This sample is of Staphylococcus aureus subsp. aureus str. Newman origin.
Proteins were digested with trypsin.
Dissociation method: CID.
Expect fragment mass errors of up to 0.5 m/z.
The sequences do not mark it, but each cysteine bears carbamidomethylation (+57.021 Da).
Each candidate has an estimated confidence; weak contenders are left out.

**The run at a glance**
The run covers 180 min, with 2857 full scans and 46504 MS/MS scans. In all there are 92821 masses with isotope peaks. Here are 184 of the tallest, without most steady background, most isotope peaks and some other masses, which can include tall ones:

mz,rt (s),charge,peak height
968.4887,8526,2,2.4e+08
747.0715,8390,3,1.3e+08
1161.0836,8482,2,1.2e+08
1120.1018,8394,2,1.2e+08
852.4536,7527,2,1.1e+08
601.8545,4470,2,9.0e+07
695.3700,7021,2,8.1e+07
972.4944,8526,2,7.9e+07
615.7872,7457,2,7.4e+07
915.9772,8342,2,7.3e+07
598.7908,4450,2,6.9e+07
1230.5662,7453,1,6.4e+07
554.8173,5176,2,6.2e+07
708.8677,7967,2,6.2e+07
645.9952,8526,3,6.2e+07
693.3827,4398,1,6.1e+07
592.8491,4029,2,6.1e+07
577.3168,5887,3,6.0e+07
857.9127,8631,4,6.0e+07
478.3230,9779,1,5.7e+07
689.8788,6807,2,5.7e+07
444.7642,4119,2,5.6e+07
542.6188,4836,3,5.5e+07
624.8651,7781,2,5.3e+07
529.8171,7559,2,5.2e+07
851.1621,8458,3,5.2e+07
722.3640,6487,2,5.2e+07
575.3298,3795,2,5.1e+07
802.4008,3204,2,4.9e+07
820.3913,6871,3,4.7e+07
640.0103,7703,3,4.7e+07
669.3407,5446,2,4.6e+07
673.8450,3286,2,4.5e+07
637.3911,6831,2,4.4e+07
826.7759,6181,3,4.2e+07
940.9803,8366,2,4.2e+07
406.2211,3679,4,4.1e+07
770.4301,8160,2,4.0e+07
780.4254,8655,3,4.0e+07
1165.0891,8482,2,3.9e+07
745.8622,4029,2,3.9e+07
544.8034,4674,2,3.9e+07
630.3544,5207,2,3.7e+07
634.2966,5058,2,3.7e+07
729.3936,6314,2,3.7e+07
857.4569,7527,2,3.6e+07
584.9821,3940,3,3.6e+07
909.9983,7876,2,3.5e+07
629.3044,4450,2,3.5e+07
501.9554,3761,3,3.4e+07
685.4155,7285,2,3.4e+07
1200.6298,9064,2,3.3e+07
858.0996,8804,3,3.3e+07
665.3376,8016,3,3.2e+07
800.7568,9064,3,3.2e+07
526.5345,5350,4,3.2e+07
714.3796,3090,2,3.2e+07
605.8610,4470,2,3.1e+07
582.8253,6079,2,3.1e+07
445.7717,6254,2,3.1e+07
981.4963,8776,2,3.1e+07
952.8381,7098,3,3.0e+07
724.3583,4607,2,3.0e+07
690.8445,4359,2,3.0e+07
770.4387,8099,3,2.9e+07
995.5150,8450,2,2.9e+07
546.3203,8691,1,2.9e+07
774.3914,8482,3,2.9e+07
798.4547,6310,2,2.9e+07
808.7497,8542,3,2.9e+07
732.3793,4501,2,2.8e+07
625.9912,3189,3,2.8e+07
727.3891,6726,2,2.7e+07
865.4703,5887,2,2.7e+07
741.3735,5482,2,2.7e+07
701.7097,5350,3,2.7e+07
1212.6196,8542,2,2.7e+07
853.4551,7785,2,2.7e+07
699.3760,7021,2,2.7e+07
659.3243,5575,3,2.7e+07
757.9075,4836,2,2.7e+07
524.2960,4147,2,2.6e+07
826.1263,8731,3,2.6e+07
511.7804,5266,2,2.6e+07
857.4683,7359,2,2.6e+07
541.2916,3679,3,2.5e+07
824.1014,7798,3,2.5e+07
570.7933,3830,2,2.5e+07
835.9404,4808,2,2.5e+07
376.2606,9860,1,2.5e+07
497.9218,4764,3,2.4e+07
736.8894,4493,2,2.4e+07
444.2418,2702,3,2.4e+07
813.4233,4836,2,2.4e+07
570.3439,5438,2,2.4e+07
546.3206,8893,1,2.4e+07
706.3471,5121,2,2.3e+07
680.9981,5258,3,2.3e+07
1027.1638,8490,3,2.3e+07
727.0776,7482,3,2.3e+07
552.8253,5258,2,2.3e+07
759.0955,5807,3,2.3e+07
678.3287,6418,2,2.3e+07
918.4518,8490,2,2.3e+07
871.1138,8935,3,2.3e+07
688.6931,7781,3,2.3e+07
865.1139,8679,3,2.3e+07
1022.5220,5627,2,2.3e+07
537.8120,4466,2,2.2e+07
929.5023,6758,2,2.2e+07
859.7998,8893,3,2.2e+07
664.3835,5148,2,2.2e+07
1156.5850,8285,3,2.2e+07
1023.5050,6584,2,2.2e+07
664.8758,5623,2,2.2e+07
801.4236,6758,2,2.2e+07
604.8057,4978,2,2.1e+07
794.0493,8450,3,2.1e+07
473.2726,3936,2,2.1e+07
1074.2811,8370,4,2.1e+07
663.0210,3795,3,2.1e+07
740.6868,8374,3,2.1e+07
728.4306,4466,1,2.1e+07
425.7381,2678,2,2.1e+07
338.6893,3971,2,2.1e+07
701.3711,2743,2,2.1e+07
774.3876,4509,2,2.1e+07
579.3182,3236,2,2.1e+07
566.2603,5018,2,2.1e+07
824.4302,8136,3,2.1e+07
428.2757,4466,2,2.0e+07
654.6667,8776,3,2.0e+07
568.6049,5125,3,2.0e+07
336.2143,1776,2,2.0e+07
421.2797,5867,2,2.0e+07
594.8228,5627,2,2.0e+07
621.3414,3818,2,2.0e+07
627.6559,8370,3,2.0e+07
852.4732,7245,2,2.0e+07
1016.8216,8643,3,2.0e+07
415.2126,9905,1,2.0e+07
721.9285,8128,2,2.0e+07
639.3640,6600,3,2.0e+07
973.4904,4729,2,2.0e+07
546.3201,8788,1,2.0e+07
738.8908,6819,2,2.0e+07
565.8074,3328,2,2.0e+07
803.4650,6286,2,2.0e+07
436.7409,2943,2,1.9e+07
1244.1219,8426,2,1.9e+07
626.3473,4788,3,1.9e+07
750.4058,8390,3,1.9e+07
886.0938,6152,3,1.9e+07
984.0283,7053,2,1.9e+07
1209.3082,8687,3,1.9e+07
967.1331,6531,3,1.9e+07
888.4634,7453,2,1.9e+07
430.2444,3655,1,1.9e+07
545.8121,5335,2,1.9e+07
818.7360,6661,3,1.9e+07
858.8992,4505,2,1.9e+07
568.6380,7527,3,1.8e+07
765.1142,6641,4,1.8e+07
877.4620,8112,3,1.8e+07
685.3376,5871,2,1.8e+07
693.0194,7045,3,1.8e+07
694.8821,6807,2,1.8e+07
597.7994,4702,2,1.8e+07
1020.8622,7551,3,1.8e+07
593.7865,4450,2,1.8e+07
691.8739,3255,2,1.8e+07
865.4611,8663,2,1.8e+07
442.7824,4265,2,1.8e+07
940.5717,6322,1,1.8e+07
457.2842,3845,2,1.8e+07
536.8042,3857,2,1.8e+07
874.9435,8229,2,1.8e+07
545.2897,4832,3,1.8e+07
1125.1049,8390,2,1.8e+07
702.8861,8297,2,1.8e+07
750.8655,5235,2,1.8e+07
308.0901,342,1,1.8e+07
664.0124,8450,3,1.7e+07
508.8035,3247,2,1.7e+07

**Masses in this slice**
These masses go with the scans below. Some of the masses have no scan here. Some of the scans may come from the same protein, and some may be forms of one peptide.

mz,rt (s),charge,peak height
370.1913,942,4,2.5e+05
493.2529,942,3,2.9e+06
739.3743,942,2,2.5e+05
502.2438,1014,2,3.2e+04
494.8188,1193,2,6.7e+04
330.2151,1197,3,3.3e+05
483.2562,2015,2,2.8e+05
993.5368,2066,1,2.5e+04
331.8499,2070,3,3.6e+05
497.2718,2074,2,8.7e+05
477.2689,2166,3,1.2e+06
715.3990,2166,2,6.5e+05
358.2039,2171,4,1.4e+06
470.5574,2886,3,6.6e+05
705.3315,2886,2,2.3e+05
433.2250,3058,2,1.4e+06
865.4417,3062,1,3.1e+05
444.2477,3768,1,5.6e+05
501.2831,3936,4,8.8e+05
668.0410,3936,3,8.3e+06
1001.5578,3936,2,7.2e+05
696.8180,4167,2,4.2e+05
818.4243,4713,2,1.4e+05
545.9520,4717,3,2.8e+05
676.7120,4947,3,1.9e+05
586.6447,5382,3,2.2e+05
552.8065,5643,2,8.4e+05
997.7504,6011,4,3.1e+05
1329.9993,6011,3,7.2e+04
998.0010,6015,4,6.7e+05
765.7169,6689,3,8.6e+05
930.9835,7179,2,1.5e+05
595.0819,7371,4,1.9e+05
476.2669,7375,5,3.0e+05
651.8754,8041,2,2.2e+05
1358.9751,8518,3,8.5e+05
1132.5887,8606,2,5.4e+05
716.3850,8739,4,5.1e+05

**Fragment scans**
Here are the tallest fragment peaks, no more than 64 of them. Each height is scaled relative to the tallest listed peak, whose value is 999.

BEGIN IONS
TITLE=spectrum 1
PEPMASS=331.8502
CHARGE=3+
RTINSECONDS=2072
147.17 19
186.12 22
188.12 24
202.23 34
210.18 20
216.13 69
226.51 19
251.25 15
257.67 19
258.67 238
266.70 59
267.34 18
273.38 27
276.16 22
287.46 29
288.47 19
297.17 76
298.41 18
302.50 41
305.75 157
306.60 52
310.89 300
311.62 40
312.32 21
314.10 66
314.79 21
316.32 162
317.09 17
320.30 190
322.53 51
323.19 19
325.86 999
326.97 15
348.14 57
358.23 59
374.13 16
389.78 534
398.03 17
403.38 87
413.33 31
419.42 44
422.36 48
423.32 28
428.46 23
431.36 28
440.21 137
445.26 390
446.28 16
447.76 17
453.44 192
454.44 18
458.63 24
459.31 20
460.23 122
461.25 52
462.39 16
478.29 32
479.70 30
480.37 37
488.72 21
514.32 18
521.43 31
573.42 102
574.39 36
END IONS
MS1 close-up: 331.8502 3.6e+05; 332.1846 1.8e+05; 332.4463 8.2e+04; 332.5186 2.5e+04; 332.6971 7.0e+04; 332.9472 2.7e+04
Best candidate: NTFDIAGKK
Estimated probability: 99%
Other candidates: none in contention
Identified fragments:
* 403.38 = y4
* 258.67 = y5(2+)
* 316.32 = y6(2+)
* 389.78 = y7(2+)
* 440.21 = y8(2+)
* 216.13 = b2
* 478.29 = b4
* 460.23 = b4-18
* 188.12 = a2
* 325.86 = precursor-18(3+)
* 461.25 = b4-18 iso1

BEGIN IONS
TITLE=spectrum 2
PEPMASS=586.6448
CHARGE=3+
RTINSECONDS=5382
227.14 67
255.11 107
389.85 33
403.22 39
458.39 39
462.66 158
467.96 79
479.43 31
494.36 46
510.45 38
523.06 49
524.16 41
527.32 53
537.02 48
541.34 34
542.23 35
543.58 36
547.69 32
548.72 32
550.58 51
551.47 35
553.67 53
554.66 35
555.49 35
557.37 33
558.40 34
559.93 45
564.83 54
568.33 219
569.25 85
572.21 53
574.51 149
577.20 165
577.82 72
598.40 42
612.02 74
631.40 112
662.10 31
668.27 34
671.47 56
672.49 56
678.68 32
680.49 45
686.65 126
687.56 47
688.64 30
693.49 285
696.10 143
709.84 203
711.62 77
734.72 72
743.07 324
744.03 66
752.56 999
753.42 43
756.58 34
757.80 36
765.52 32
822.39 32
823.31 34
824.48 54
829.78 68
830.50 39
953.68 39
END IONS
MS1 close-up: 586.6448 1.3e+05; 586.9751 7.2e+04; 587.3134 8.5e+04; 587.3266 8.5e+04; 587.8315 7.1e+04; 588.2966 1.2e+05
Best candidate: (+26)-VELENGHEILAHVSGK
Estimated probability: 65%
Other candidates: none in contention
Identified fragments:
* 527.32 = y5
* 598.40 = y6
* 824.48 = y8
* 574.51 = y11(2+)
* 631.40 = y12(2+)
* 696.10 = y13(2+)
* 752.56 = y14(2+)
* 255.11 = b2
* 668.27 = b6
* 693.49 = y7-18
* 227.14 = a2

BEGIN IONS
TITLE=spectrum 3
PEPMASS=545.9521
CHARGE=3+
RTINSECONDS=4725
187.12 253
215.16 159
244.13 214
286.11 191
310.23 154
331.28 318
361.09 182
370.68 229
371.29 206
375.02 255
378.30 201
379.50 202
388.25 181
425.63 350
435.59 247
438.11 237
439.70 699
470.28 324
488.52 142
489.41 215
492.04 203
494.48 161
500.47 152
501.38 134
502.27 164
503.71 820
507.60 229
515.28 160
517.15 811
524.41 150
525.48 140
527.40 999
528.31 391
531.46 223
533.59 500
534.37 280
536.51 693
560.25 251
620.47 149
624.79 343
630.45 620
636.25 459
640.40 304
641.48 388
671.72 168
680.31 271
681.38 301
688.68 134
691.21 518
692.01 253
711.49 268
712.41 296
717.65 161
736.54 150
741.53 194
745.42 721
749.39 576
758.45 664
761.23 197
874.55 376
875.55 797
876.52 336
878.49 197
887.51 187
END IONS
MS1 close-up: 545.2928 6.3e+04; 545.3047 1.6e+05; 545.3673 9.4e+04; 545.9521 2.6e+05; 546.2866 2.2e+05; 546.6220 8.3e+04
Best candidate: CKEFALEQIELQK
Estimated probability: 99%
Other candidates: none in contention
Identified fragments:
* 388.25 = y3
* 630.45 = y5
* 758.45 = y6
* 887.51 = y7
* 536.51 = y9(2+)
* 636.25 = b5
* 749.39 = b6
* 878.49 = b7
* 439.70 = b7(2+)
* 503.71 = b8(2+)
* 560.25 = b9(2+)
* 624.79 = b10(2+)
* 681.38 = b11(2+)
* 745.42 = b12(2+)
* 736.54 = b12-18(2+)

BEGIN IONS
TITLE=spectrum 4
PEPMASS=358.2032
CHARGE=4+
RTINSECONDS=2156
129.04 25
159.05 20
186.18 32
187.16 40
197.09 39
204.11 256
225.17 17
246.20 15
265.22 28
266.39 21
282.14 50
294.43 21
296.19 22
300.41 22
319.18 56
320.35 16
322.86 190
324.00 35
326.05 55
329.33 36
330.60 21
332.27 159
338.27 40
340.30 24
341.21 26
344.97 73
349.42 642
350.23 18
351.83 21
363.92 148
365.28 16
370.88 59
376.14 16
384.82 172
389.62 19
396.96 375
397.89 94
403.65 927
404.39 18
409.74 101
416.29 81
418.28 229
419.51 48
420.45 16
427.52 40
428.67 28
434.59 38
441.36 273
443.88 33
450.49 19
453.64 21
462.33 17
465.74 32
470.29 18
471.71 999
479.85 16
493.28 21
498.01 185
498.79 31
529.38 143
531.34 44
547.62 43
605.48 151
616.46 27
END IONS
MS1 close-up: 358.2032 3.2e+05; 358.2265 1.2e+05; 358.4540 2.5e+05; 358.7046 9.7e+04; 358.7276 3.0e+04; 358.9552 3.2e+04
Best candidate: QLVNHGHILVDGK
Estimated probability: 99%
Other candidates: none in contention
Identified fragments:
* 204.11 = y2
* 319.18 = y3
* 418.28 = y4
* 531.34 = y5
* 322.86 = y6(2+)
* 363.92 = y10(3+)
* 396.96 = y11(3+)
* 341.21 = b3
* 409.74 = b11(3+)
* 384.82 = b7-18(2+)
* 441.36 = b8-18(2+)
* 498.01 = b9-18(2+)

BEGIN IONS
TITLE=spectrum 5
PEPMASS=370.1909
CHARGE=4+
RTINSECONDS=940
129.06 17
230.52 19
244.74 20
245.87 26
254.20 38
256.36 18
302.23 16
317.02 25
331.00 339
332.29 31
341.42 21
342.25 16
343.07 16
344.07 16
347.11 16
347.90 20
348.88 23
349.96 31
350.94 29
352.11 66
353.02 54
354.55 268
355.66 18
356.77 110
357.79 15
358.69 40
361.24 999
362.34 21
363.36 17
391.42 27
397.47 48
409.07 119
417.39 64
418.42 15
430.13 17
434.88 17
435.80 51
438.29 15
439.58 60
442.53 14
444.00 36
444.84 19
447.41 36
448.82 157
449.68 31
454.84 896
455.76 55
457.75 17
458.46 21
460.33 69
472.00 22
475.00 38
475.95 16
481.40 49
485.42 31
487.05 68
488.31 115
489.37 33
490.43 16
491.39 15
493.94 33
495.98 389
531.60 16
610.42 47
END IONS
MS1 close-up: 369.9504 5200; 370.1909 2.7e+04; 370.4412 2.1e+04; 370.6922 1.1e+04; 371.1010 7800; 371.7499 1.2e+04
Best candidate: RPYAPGQHGPNQR
Estimated probability: 95%
Other candidates: none in contention
Identified fragments:
* 447.41 = y8(2+)
* 495.98 = y9(2+)
* 331.00 = y9(3+)
* 409.07 = y11(3+)
* 254.20 = b2
* 488.31 = b4
* 489.37 = b4 iso1

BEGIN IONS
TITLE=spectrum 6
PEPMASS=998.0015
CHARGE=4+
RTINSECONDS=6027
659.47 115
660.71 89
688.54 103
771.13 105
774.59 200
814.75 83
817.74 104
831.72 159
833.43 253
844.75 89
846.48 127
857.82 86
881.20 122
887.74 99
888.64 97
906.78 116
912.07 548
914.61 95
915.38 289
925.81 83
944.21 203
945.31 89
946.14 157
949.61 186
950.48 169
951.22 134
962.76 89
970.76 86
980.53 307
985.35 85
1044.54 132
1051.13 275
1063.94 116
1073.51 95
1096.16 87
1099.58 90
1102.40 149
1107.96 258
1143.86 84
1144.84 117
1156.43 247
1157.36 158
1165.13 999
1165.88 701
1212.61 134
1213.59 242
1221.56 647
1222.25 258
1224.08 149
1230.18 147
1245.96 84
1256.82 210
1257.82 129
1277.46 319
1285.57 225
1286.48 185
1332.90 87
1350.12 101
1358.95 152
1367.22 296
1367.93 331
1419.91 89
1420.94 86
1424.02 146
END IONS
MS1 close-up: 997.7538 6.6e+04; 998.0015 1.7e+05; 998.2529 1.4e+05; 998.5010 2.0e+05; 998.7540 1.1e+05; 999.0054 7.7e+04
Best candidate: SSKPSEAGVGSGVIYQINNNSAYIVTNN(deam)HVIDGANEIR
Estimated probability: 25%
Other candidates: SSKPSEAGVGSGVIYQINNNSAYIVTN(deam)NHVIDGANEIR - 25%; SSKPSEAGVGSGVIYQINNNSAYIVTNNHVIDGAN(deam)EIR - 10%; SSKPSEAGVGSGVIYQINNN(deam)SAYIVTNNHVIDGANEIR - 5%
The doubt is over which residue is modified.
Identified fragments (top candidate):
* 659.47 = y6
* 1051.13 = y19(2+)
* 1107.96 = y20(2+)
* 1165.13 = y21(2+)
* 1221.56 = y22(2+)
* 1285.57 = y23(2+)
* 912.07 = y24(3+)
* 1424.02 = y25(2+)
* 1044.54 = b12
* 774.59 = b16(2+) or y7
* 1367.22 = y24(2+) or b27-18(2+)

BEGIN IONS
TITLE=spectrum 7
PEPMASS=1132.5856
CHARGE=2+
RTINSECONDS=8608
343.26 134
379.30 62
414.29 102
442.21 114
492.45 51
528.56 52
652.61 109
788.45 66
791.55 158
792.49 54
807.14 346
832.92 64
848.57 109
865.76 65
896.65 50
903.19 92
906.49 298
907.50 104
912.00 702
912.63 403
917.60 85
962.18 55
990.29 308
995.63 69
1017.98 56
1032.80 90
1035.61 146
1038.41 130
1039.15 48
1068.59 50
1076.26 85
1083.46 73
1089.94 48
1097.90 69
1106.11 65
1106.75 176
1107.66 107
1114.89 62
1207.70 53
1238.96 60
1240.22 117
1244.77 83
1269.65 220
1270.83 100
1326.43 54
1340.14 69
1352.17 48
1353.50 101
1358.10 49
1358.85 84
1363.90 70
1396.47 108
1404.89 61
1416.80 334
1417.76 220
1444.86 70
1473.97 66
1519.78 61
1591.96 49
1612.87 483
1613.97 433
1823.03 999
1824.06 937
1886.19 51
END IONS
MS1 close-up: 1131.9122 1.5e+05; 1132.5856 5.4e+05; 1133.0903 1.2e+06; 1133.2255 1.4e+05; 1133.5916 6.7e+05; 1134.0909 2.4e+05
Best candidate: VWGVPLPVFYAEN(deam)GEIIMTK
Estimated probability: 98%
Other candidates: none in contention
Identified fragments:
* 379.30 = y3
* 492.45 = y4
* 791.55 = y7
* 906.49 = y8
* 1035.61 = y9
* 1106.75 = y10
* 1269.65 = y11
* 1416.80 = y12
* 1612.87 = y14
* 807.14 = y14(2+)
* 1823.03 = y16
* 912.00 = y16(2+)
* 990.29 = y18(2+)
* 343.26 = b3
* 442.21 = b4
* 652.61 = b6
* 848.57 = b8
* 995.63 = b9
* 1358.85 = b12
* 1473.97 = b13
* 1886.19 = b17
* 903.19 = y16-18(2+)
* 414.29 = a4
* 792.49 = y7 iso1
* 907.50 = y8 iso1
* 1107.66 = y10 iso1
* 1270.83 = y11 iso1
* 1417.76 = y12 iso1
* 1613.97 = y14 iso1
* 1824.06 = y16 iso1

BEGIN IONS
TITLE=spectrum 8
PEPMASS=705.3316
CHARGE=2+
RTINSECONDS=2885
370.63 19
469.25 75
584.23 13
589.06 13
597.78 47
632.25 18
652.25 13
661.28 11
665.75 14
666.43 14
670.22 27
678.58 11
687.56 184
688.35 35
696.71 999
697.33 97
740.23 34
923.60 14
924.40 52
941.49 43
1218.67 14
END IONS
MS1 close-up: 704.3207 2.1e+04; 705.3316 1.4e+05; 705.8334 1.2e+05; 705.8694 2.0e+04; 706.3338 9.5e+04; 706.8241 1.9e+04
Best candidate: QSPGQGDRDFFR
Estimated probability: 90%
Other candidates: none in contention
Identified fragments:
* 469.25 = y3
* 584.23 = y4
* 740.23 = y5
* 597.78 = y10(2+)
* 670.22 = b7
* 941.49 = b9
* 652.25 = b7-18
* 924.40 = b9-17
* 696.71 = precursor-18(2+)

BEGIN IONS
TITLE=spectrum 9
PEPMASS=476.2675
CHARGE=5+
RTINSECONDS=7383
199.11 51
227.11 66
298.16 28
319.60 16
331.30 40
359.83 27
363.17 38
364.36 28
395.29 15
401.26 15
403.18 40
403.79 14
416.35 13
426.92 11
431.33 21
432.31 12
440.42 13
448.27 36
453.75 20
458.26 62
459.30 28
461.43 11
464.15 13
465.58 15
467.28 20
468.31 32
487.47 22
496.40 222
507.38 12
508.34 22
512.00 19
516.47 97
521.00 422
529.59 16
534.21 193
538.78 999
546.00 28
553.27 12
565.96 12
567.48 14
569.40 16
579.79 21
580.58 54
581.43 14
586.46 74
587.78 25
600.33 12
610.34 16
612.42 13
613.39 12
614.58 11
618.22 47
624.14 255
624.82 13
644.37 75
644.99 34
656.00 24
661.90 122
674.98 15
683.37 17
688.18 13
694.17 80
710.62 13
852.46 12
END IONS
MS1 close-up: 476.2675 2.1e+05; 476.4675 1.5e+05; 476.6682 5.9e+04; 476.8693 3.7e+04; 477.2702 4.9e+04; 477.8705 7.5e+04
Best candidate: LLAPILVHTAEEVWSHTPHVK
Estimated probability: 99%
Other candidates: none in contention
Identified fragments:
* 359.83 = y6(2+)
* 403.18 = y7(2+)
* 496.40 = y8(2+)
* 624.14 = y16(3+)
* 661.90 = y17(3+)
* 227.11 = b2
* 298.16 = b3
* 508.34 = b5
* 579.79 = b11(2+)
* 644.37 = b12(2+)
* 199.11 = a2
* 694.17 = b13(2+) or y18(3+)

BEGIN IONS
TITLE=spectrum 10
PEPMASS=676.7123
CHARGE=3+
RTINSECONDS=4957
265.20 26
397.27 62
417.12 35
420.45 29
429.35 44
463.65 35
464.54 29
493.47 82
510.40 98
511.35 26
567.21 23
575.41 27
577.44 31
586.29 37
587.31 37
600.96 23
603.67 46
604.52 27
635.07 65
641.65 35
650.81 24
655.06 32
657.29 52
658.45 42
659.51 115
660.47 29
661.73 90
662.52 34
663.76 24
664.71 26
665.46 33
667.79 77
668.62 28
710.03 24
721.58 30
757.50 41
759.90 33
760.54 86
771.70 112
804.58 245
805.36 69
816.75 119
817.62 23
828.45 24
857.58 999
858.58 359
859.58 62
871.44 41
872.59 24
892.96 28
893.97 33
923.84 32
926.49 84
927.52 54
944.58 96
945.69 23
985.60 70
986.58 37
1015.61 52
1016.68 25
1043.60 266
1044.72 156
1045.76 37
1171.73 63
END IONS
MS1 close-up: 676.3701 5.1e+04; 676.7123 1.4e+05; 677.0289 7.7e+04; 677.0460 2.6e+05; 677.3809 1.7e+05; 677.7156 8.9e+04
Best candidate: (+26)-RVDIPSYSVKPGQTISVR
Estimated probability: 85%
Other candidates: none in contention
Identified fragments:
* 575.41 = y5
* 760.54 = y7
* 985.60 = y9
* 493.47 = y9(2+)
* 816.75 = y15(2+)
* 397.27 = b3
* 510.40 = b4
* 944.58 = b8
* 1043.60 = b9
* 635.07 = b11(2+)
* 265.20 = b2-17
* 926.49 = b8-18
* 857.58 = y8 or b7
* 511.35 = b4 iso1
* 945.69 = b8 iso1
* 986.58 = y9 iso1
* 1044.72 = b9 iso1

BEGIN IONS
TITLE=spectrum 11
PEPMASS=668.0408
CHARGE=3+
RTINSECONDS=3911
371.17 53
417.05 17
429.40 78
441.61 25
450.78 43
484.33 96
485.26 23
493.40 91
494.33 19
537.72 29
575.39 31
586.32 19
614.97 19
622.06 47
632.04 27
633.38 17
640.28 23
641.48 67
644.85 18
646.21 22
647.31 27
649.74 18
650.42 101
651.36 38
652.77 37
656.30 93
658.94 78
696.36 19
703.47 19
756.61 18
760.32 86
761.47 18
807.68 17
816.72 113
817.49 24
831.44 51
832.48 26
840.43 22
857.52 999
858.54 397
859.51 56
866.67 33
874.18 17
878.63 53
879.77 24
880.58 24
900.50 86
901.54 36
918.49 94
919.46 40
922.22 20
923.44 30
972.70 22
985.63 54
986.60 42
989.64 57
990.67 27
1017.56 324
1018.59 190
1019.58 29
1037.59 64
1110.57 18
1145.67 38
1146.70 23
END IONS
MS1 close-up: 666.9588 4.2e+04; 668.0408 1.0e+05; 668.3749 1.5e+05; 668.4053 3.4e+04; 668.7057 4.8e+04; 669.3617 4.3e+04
Compared with scan 10, the neutral mass is about 26.01 Da lighter. Shared peaks include that scan's y5, y9, y9(2+) and y15(2+). Moved by the same mass, divided by the ion's charge: that scan's b3 to 371.17, b4 to 484.33, b8 to 918.49, b9 to 1017.56, b11(2+) to 622.06.
Best candidate: RVDIPSYSVKPGQTISVR
Estimated probability: 99%
Other candidates: none in contention
Identified fragments:
* 575.39 = y5
* 703.47 = y6
* 857.52 = y8
* 985.63 = y9
* 493.40 = y9(2+)
* 816.72 = y15(2+)
* 923.44 = y17(2+)
* 371.17 = b3
* 484.33 = b4
* 831.44 = b7
* 918.49 = b8
* 1017.56 = b9
* 1145.67 = b10
* 622.06 = b11(2+)
* 840.43 = y8-17
* 900.50 = b8-18
* 650.42 = b12(2+) or b6-18
* 760.32 = y7 or y14(2+)
* 485.26 = b4 iso1
* 832.48 = b7 iso1
* 858.54 = y8 iso1
* 919.46 = b8 iso1
* 986.60 = y9 iso1
* 1018.59 = b9 iso1
* 1146.70 = b10 iso1

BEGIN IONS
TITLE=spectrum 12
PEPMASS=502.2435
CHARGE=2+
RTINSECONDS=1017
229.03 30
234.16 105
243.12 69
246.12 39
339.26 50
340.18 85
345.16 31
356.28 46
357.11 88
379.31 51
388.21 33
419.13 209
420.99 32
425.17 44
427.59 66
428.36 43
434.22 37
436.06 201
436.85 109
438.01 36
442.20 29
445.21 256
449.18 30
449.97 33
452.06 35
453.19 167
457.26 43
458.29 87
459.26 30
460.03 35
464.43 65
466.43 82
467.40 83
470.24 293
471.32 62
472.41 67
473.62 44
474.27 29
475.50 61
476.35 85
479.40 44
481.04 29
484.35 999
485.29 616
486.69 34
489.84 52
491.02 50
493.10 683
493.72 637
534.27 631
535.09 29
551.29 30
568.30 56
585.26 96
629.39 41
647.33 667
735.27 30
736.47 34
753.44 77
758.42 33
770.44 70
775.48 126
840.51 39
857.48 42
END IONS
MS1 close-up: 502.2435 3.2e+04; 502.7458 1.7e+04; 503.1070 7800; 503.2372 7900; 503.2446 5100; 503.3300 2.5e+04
Best candidate: GGNQLDGQSK
Estimated probability: 99%
Other candidates: none in contention
Identified fragments:
* 234.16 = y2
* 419.13 = y4
* 534.27 = y5
* 647.33 = y6
* 775.48 = y7
* 445.21 = y8(2+)
* 229.03 = b3
* 357.11 = b4
* 470.24 = b5
* 585.26 = b6
* 770.44 = b8
* 857.48 = b9
* 345.16 = y3-17
* 629.39 = y6-18
* 758.42 = y7-17
* 340.18 = b4-17
* 453.19 = b5-17
* 568.30 = b6-17
* 442.20 = a5
* 493.10 = precursor-18(2+)
* 471.32 = b5 iso1
* 535.09 = y5 iso1

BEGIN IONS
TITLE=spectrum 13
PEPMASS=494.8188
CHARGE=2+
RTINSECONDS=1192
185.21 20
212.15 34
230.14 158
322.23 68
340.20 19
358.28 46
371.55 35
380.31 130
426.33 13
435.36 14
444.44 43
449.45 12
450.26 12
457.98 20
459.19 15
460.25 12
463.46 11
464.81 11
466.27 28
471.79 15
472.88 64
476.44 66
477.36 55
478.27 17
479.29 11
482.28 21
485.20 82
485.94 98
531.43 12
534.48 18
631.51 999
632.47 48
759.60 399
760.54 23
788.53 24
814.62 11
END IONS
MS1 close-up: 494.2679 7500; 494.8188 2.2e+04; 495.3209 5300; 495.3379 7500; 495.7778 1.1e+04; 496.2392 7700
Best candidate: TKKPVIFR
Estimated probability: 99%
Other candidates: none in contention
Identified fragments:
* 322.23 = y2
* 435.36 = y3
* 631.51 = y5
* 759.60 = y6
* 380.31 = y6(2+)
* 444.44 = y7(2+)
* 230.14 = b2
* 358.28 = b3
* 814.62 = b7
* 212.15 = b2-18
* 485.94 = precursor-18(2+)
* 632.47 = y5 iso1
* 760.54 = y6 iso1

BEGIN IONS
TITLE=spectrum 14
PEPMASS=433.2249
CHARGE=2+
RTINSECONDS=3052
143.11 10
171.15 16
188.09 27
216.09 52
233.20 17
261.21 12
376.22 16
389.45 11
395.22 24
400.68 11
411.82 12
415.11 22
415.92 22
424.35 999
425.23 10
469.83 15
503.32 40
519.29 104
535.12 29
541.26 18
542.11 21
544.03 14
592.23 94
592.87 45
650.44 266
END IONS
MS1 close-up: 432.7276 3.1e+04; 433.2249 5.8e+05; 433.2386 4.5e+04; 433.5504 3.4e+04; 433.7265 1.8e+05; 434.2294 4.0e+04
Best candidate: NTFDIAGK
Estimated probability: 90%
Other candidates: none in contention
Identified fragments:
* 503.32 = y5
* 650.44 = y6
* 216.09 = b2
* 188.09 = a2
* 424.35 = precursor-18(2+)

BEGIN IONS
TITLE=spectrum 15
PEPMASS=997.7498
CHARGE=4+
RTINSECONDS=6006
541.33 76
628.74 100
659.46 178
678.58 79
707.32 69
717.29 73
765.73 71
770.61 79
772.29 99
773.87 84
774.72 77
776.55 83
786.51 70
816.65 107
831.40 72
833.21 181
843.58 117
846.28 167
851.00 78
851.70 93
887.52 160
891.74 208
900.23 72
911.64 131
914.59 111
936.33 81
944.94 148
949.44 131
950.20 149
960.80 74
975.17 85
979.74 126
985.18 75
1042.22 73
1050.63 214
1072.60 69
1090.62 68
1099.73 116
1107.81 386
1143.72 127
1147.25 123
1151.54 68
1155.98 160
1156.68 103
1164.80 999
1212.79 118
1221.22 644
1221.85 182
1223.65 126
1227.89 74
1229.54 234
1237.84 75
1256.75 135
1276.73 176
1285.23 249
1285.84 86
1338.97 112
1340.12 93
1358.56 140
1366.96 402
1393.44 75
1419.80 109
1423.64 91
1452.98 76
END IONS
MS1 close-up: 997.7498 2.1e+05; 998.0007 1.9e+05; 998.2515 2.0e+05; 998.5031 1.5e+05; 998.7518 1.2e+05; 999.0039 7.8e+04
Best candidate: SSKPSEAGVGSGVIYQINNNSAYIVTNNHVIDGANEIR
Estimated probability: 99%
Other candidates: none in contention
Identified fragments:
* 659.46 = y6
* 887.52 = y8
* 1237.84 = y11
* 1452.98 = y13
* 776.55 = y14(2+)
* 833.21 = y15(2+)
* 914.59 = y16(2+)
* 950.20 = y17(2+)
* 1050.63 = y19(2+)
* 1107.81 = y20(2+)
* 1164.80 = y21(2+)
* 1221.22 = y22(2+)
* 1285.23 = y23(2+)
* 1366.96 = y24(2+)
* 911.64 = y24(3+)
* 1423.64 = y25(2+)
* 949.44 = y25(3+)
* 1229.54 = y35(3+)
* 843.58 = b9
* 1143.72 = b13
* 1256.75 = b14
* 1419.80 = b15
* 944.94 = b19(2+)

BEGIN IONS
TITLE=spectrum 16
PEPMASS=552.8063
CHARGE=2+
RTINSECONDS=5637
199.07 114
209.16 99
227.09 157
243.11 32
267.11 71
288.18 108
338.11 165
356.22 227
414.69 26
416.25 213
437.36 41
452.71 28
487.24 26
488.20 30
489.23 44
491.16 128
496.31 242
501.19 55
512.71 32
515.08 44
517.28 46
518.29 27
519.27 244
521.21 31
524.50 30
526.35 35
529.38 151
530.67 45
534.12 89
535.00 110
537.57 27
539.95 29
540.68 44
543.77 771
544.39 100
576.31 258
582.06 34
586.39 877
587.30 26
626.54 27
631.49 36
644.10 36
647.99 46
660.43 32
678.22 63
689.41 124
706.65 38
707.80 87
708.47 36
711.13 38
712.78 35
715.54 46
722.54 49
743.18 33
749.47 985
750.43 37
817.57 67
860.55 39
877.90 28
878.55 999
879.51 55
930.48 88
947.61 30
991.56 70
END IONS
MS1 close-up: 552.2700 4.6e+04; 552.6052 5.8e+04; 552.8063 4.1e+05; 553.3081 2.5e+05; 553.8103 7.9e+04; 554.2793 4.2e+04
Best candidate: no reliable match

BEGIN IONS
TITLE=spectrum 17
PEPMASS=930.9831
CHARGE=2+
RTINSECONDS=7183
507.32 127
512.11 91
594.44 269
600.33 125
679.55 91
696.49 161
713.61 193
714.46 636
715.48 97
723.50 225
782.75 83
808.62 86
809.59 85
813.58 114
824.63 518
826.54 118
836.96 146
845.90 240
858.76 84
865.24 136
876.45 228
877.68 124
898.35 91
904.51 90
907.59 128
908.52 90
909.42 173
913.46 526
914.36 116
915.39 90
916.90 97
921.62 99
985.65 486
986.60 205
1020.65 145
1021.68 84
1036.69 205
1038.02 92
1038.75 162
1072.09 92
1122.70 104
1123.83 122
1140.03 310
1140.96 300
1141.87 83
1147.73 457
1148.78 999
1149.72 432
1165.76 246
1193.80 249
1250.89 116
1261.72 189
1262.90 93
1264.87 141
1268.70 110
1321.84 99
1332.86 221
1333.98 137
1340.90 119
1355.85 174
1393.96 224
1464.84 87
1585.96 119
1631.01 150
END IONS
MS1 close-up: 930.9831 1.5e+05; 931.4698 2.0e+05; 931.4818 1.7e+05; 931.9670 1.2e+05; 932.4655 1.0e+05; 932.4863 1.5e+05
Best candidate: SDNIVAIYGDVPELVEK
Estimated probability: 90%
Other candidates: none in contention
Identified fragments:
* 714.46 = y6
* 813.58 = y7
* 985.65 = y9
* 1148.78 = y10
* 1261.72 = y11
* 1332.86 = y12
* 600.33 = b6
* 713.61 = b7
* 876.45 = b8
* 1147.73 = b11
* 1585.96 = b15
* 1355.85 = b13-18
* 696.49 = b7-17 or y6-18
* 715.48 = y6 iso1
* 986.60 = y9 iso1
* 1149.72 = y10 iso1
* 1262.90 = y11 iso1
* 1333.98 = y12 iso1

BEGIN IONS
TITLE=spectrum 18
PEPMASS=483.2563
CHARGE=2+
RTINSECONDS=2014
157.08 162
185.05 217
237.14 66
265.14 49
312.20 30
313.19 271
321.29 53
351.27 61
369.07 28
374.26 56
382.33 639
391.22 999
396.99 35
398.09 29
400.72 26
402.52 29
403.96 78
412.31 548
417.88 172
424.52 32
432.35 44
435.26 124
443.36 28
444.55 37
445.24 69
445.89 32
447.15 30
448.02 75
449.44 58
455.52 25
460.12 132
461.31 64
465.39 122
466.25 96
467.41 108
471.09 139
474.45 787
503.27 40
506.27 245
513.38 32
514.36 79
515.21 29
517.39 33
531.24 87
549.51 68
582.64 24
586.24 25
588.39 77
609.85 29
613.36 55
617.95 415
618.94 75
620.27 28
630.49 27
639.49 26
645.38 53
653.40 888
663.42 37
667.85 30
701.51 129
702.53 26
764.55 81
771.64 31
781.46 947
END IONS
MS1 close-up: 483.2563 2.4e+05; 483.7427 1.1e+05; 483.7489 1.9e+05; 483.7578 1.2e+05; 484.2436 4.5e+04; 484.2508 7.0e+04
Best candidate: AIQFANSSK
Estimated probability: 99%
Other candidates: none in contention
Identified fragments:
* 321.29 = y3
* 435.26 = y4
* 506.27 = y5
* 653.40 = y6
* 781.46 = y7
* 391.22 = y7(2+)
* 185.05 = b2
* 313.19 = b3
* 460.12 = b4
* 531.24 = b5
* 645.38 = b6
* 513.38 = b5-18
* 514.36 = b5-17
* 157.08 = a2
* 474.45 = precursor-18(2+)
* 515.21 = b5-17 iso1

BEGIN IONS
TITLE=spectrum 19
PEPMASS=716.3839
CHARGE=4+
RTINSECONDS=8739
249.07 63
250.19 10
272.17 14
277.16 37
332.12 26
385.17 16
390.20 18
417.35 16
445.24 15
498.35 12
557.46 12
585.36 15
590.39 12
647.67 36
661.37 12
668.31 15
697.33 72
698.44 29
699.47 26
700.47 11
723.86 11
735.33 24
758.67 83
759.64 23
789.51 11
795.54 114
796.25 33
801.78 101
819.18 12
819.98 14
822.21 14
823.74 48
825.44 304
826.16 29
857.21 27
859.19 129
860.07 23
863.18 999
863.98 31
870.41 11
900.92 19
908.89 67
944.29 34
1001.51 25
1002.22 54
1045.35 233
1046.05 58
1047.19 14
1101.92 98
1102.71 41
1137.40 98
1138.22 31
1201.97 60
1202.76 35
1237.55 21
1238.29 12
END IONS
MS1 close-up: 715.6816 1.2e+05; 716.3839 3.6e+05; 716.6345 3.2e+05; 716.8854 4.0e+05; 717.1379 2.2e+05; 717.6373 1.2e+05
Best candidate: YIIAEALSDAVAEALDWDKASIKLEK
Estimated probability: 99%
Other candidates: none in contention
Identified fragments:
* 859.19 = y15(2+)
* 944.29 = y17(2+)
* 1001.51 = y18(2+)
* 1045.35 = y19(2+)
* 697.33 = y19(3+)
* 1101.92 = y20(2+)
* 1137.40 = y21(2+)
* 1201.97 = y22(2+)
* 801.78 = y22(3+)
* 277.16 = b2
* 795.54 = y22-18(3+)
* 249.07 = a2
* 758.67 = y21(3+) or y13(2+)
* 825.44 = y23(3+) or b23(3+)
* 863.18 = y24(3+) or b24(3+)

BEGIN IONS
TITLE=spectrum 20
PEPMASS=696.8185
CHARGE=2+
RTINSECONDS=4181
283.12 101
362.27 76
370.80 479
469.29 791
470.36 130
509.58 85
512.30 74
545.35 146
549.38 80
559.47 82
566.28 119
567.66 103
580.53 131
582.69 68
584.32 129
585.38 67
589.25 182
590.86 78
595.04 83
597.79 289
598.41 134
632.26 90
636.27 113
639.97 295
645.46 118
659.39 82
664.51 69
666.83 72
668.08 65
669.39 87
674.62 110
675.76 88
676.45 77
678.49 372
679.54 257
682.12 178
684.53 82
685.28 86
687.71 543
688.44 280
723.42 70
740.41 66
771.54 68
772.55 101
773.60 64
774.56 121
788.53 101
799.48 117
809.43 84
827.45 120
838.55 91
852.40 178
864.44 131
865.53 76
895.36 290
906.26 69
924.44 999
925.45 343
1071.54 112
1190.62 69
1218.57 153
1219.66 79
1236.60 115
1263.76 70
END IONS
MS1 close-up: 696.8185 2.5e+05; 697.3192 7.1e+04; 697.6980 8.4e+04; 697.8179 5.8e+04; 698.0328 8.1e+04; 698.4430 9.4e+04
Relative to scan 8, this peptide measures about 17.03 Da lighter. The peaks in common include that scan's y3, y4, y5 and y10(2+). Moved by the same mass: scan 8's b9 to 924.44.
Best candidate: (pyro)-QSPGQGDRDFFR
Estimated probability: 99%
Other candidates: none in contention
Identified fragments:
* 469.29 = y3
* 584.32 = y4
* 740.41 = y5
* 549.38 = y9(2+)
* 597.79 = y10(2+)
* 809.43 = b8
* 924.44 = b9
* 1071.54 = b10
* 1218.57 = b11
* 566.28 = y4-18
* 723.42 = y5-17
* 895.36 = y7-17
* 1263.76 = y11-18
* 636.27 = b7-17
* 906.26 = b9-18
* 1190.62 = a11
* 687.71 = precursor-18(2+)
* 470.36 = y3 iso1
* 925.45 = b9 iso1
* 1219.66 = b11 iso1

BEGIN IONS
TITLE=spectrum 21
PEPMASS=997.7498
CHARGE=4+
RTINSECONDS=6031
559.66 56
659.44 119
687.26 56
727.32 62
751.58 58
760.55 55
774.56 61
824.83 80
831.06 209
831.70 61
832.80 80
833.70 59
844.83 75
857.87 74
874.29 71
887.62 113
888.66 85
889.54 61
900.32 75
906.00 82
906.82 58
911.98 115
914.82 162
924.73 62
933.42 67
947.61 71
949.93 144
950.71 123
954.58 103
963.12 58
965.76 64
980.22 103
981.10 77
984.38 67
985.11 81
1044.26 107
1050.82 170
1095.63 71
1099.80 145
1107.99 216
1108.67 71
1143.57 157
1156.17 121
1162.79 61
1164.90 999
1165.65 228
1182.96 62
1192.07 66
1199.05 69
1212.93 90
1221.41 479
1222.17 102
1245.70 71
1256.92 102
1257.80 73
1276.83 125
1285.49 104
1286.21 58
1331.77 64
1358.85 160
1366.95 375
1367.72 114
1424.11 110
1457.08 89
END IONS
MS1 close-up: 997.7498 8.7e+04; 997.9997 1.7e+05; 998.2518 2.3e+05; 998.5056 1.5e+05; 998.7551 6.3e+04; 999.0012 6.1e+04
Same precursor as scan 15 and at about the same time. The peaks in common include that scan's y8, y16(2+), y19(2+), y20(2+), y21(2+), y22(2+), y23(2+) and y24(2+).
Best candidate: SSKPSEAGVGSGVIYQINNNSAYIVTNNHVIDGANEIR
Estimated probability: 90%
Other candidates: none in contention
Identified fragments:
* 659.44 = y6
* 887.62 = y8
* 914.82 = y16(2+)
* 1050.82 = y19(2+)
* 1107.99 = y20(2+)
* 1164.90 = y21(2+)
* 1221.41 = y22(2+)
* 1285.49 = y23(2+)
* 1366.95 = y24(2+)
* 687.26 = b7
* 900.32 = b10
* 1143.57 = b13
* 831.06 = b17(2+)
* 1162.79 = b23(2+)

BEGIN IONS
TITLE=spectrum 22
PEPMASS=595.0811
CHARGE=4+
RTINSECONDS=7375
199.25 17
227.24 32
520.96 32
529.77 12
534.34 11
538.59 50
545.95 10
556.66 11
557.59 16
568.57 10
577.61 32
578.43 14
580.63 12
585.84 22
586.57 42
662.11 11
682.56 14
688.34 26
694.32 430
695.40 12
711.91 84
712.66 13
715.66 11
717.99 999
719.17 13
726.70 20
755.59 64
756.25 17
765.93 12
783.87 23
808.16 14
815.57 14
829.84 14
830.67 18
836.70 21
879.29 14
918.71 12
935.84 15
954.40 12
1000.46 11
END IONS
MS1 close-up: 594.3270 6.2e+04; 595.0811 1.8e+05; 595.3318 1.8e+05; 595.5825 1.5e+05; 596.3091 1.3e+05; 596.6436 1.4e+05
Best candidate: LLAPILVHTAEEVWSHTPHVK
Estimated probability: 90%
Other candidates: none in contention
Identified fragments:
* 586.57 = y15(3+)
* 717.99 = y19(3+)
* 755.59 = y20(3+)
* 227.24 = b2
* 694.32 = y18(3+) or b13(2+)

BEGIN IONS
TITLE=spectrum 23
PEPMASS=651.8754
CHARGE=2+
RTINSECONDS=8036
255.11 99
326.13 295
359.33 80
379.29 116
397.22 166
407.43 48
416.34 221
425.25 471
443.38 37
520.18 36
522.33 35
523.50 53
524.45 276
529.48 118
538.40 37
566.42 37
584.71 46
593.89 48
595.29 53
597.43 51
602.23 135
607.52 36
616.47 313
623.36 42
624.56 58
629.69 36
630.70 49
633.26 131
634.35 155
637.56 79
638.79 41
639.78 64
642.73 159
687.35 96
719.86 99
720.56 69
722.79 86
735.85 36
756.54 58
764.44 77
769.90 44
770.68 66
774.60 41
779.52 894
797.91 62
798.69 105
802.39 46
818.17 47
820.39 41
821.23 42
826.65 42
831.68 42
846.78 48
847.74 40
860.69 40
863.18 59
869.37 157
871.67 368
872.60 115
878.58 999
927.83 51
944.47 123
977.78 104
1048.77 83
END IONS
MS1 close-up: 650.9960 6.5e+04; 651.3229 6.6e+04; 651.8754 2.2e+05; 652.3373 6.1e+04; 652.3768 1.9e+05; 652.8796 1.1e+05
Best candidate: (+26)-LDAVVYSLGLAR
Estimated probability: 85%
Other candidates: none in contention
Identified fragments:
* 359.33 = y3
* 416.34 = y4
* 529.48 = y5
* 616.47 = y6
* 779.52 = y7
* 878.58 = y8
* 977.78 = y9
* 1048.77 = y10
* 255.11 = b2
* 326.13 = b3
* 425.25 = b4
* 524.45 = b5
* 687.35 = b6
* 774.60 = b7
* 944.47 = b9
* 860.69 = y8-18
* 407.43 = b4-18
* 756.54 = b7-18
* 397.22 = a4
* 642.73 = precursor-18(2+)

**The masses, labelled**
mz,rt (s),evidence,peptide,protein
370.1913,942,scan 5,RPYAPGQHGPNQR,rpsD
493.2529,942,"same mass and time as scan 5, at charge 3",RPYAPGQHGPNQR,rpsD
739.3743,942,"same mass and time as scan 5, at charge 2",RPYAPGQHGPNQR,rpsD
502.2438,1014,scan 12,GGNQLDGQSK,Serine protease HtrA-like (A0A0H3K902)
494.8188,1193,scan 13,TKKPVIFR,ileS
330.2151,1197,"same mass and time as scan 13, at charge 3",TKKPVIFR,ileS
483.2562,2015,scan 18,AIQFANSSK,Serine protease HtrA-like (A0A0H3K902)
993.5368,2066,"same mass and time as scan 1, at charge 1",NTFDIAGKK,rpsD
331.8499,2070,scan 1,NTFDIAGKK,rpsD
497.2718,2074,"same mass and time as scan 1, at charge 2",NTFDIAGKK,rpsD
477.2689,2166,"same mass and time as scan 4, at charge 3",QLVNHGHILVDGK,rpsD
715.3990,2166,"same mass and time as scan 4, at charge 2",QLVNHGHILVDGK,rpsD
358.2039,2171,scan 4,QLVNHGHILVDGK,rpsD
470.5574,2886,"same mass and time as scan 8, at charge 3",QSPGQGDRDFFR,Serine protease HtrA-like (A0A0H3K902)
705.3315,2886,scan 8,QSPGQGDRDFFR,Serine protease HtrA-like (A0A0H3K902)
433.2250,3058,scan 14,NTFDIAGK,rpsD
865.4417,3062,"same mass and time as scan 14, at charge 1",NTFDIAGK,rpsD
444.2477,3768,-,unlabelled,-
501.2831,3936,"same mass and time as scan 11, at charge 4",RVDIPSYSVKPGQTISVR,rpsD
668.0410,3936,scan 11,RVDIPSYSVKPGQTISVR,rpsD
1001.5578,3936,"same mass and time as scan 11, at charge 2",RVDIPSYSVKPGQTISVR,rpsD
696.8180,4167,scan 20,(pyro)-QSPGQGDRDFFR,Serine protease HtrA-like (A0A0H3K902)
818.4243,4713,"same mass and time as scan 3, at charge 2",CKEFALEQIELQK,ileS
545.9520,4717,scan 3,CKEFALEQIELQK,ileS
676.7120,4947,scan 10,(+26)-RVDIPSYSVKPGQTISVR,rpsD
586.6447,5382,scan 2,(+26)-VELENGHEILAHVSGK (uncertain),"infA, if the peptide is right"
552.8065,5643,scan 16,unlabelled,-
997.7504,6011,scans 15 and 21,SSKPSEAGVGSGVIYQINNNSAYIVTNNHVIDGANEIR,Serine protease HtrA-like (A0A0H3K902)
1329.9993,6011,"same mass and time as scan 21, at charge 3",SSKPSEAGVGSGVIYQINNNSAYIVTNNHVIDGANEIR,Serine protease HtrA-like (A0A0H3K902)
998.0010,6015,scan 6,SSKPSEAGVGSGVIYQINNNSAYIVTNN(deam)HVIDGANEIR (only a guess),"Serine protease HtrA-like (A0A0H3K902), if the peptide is right"
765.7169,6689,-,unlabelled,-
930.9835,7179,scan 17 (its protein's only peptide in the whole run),SDNIVAIYGDVPELVEK,holA (rests on one peptide)
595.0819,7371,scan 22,LLAPILVHTAEEVWSHTPHVK,ileS
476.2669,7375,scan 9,LLAPILVHTAEEVWSHTPHVK,ileS
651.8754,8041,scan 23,(+26)-LDAVVYSLGLAR,rpsD
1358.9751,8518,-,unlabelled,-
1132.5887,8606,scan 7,VWGVPLPVFYAEN(deam)GEIIMTK,ileS
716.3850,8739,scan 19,YIIAEALSDAVAEALDWDKASIKLEK,ileS

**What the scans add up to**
- Scans 1, 4, 5, 10, 11, 14 and 23: 6 peptides of Small ribosomal subunit protein uS4 (rpsD, A6QHQ3). These scans cover residues 29-41, 70-78, 94-105 and 112-142 of its 200 residues.
- Scans 3, 7, 9, 13, 19 and 22: 5 peptides of Isoleucine--tRNA ligase (ileS, A6QG93). These scans cover residues 124-136, 261-286, 400-407, 458-477 and 755-775 of its 917 residues.
- Scans 8, 12, 15, 18, 20 and 21: 4 peptides of Serine protease HtrA-like (NWMN_1621, A0A0H3K902). These scans cover residues 71-80, 116-153, 188-196 and 413-424 of its 424 residues. Scan 6 may belong here too.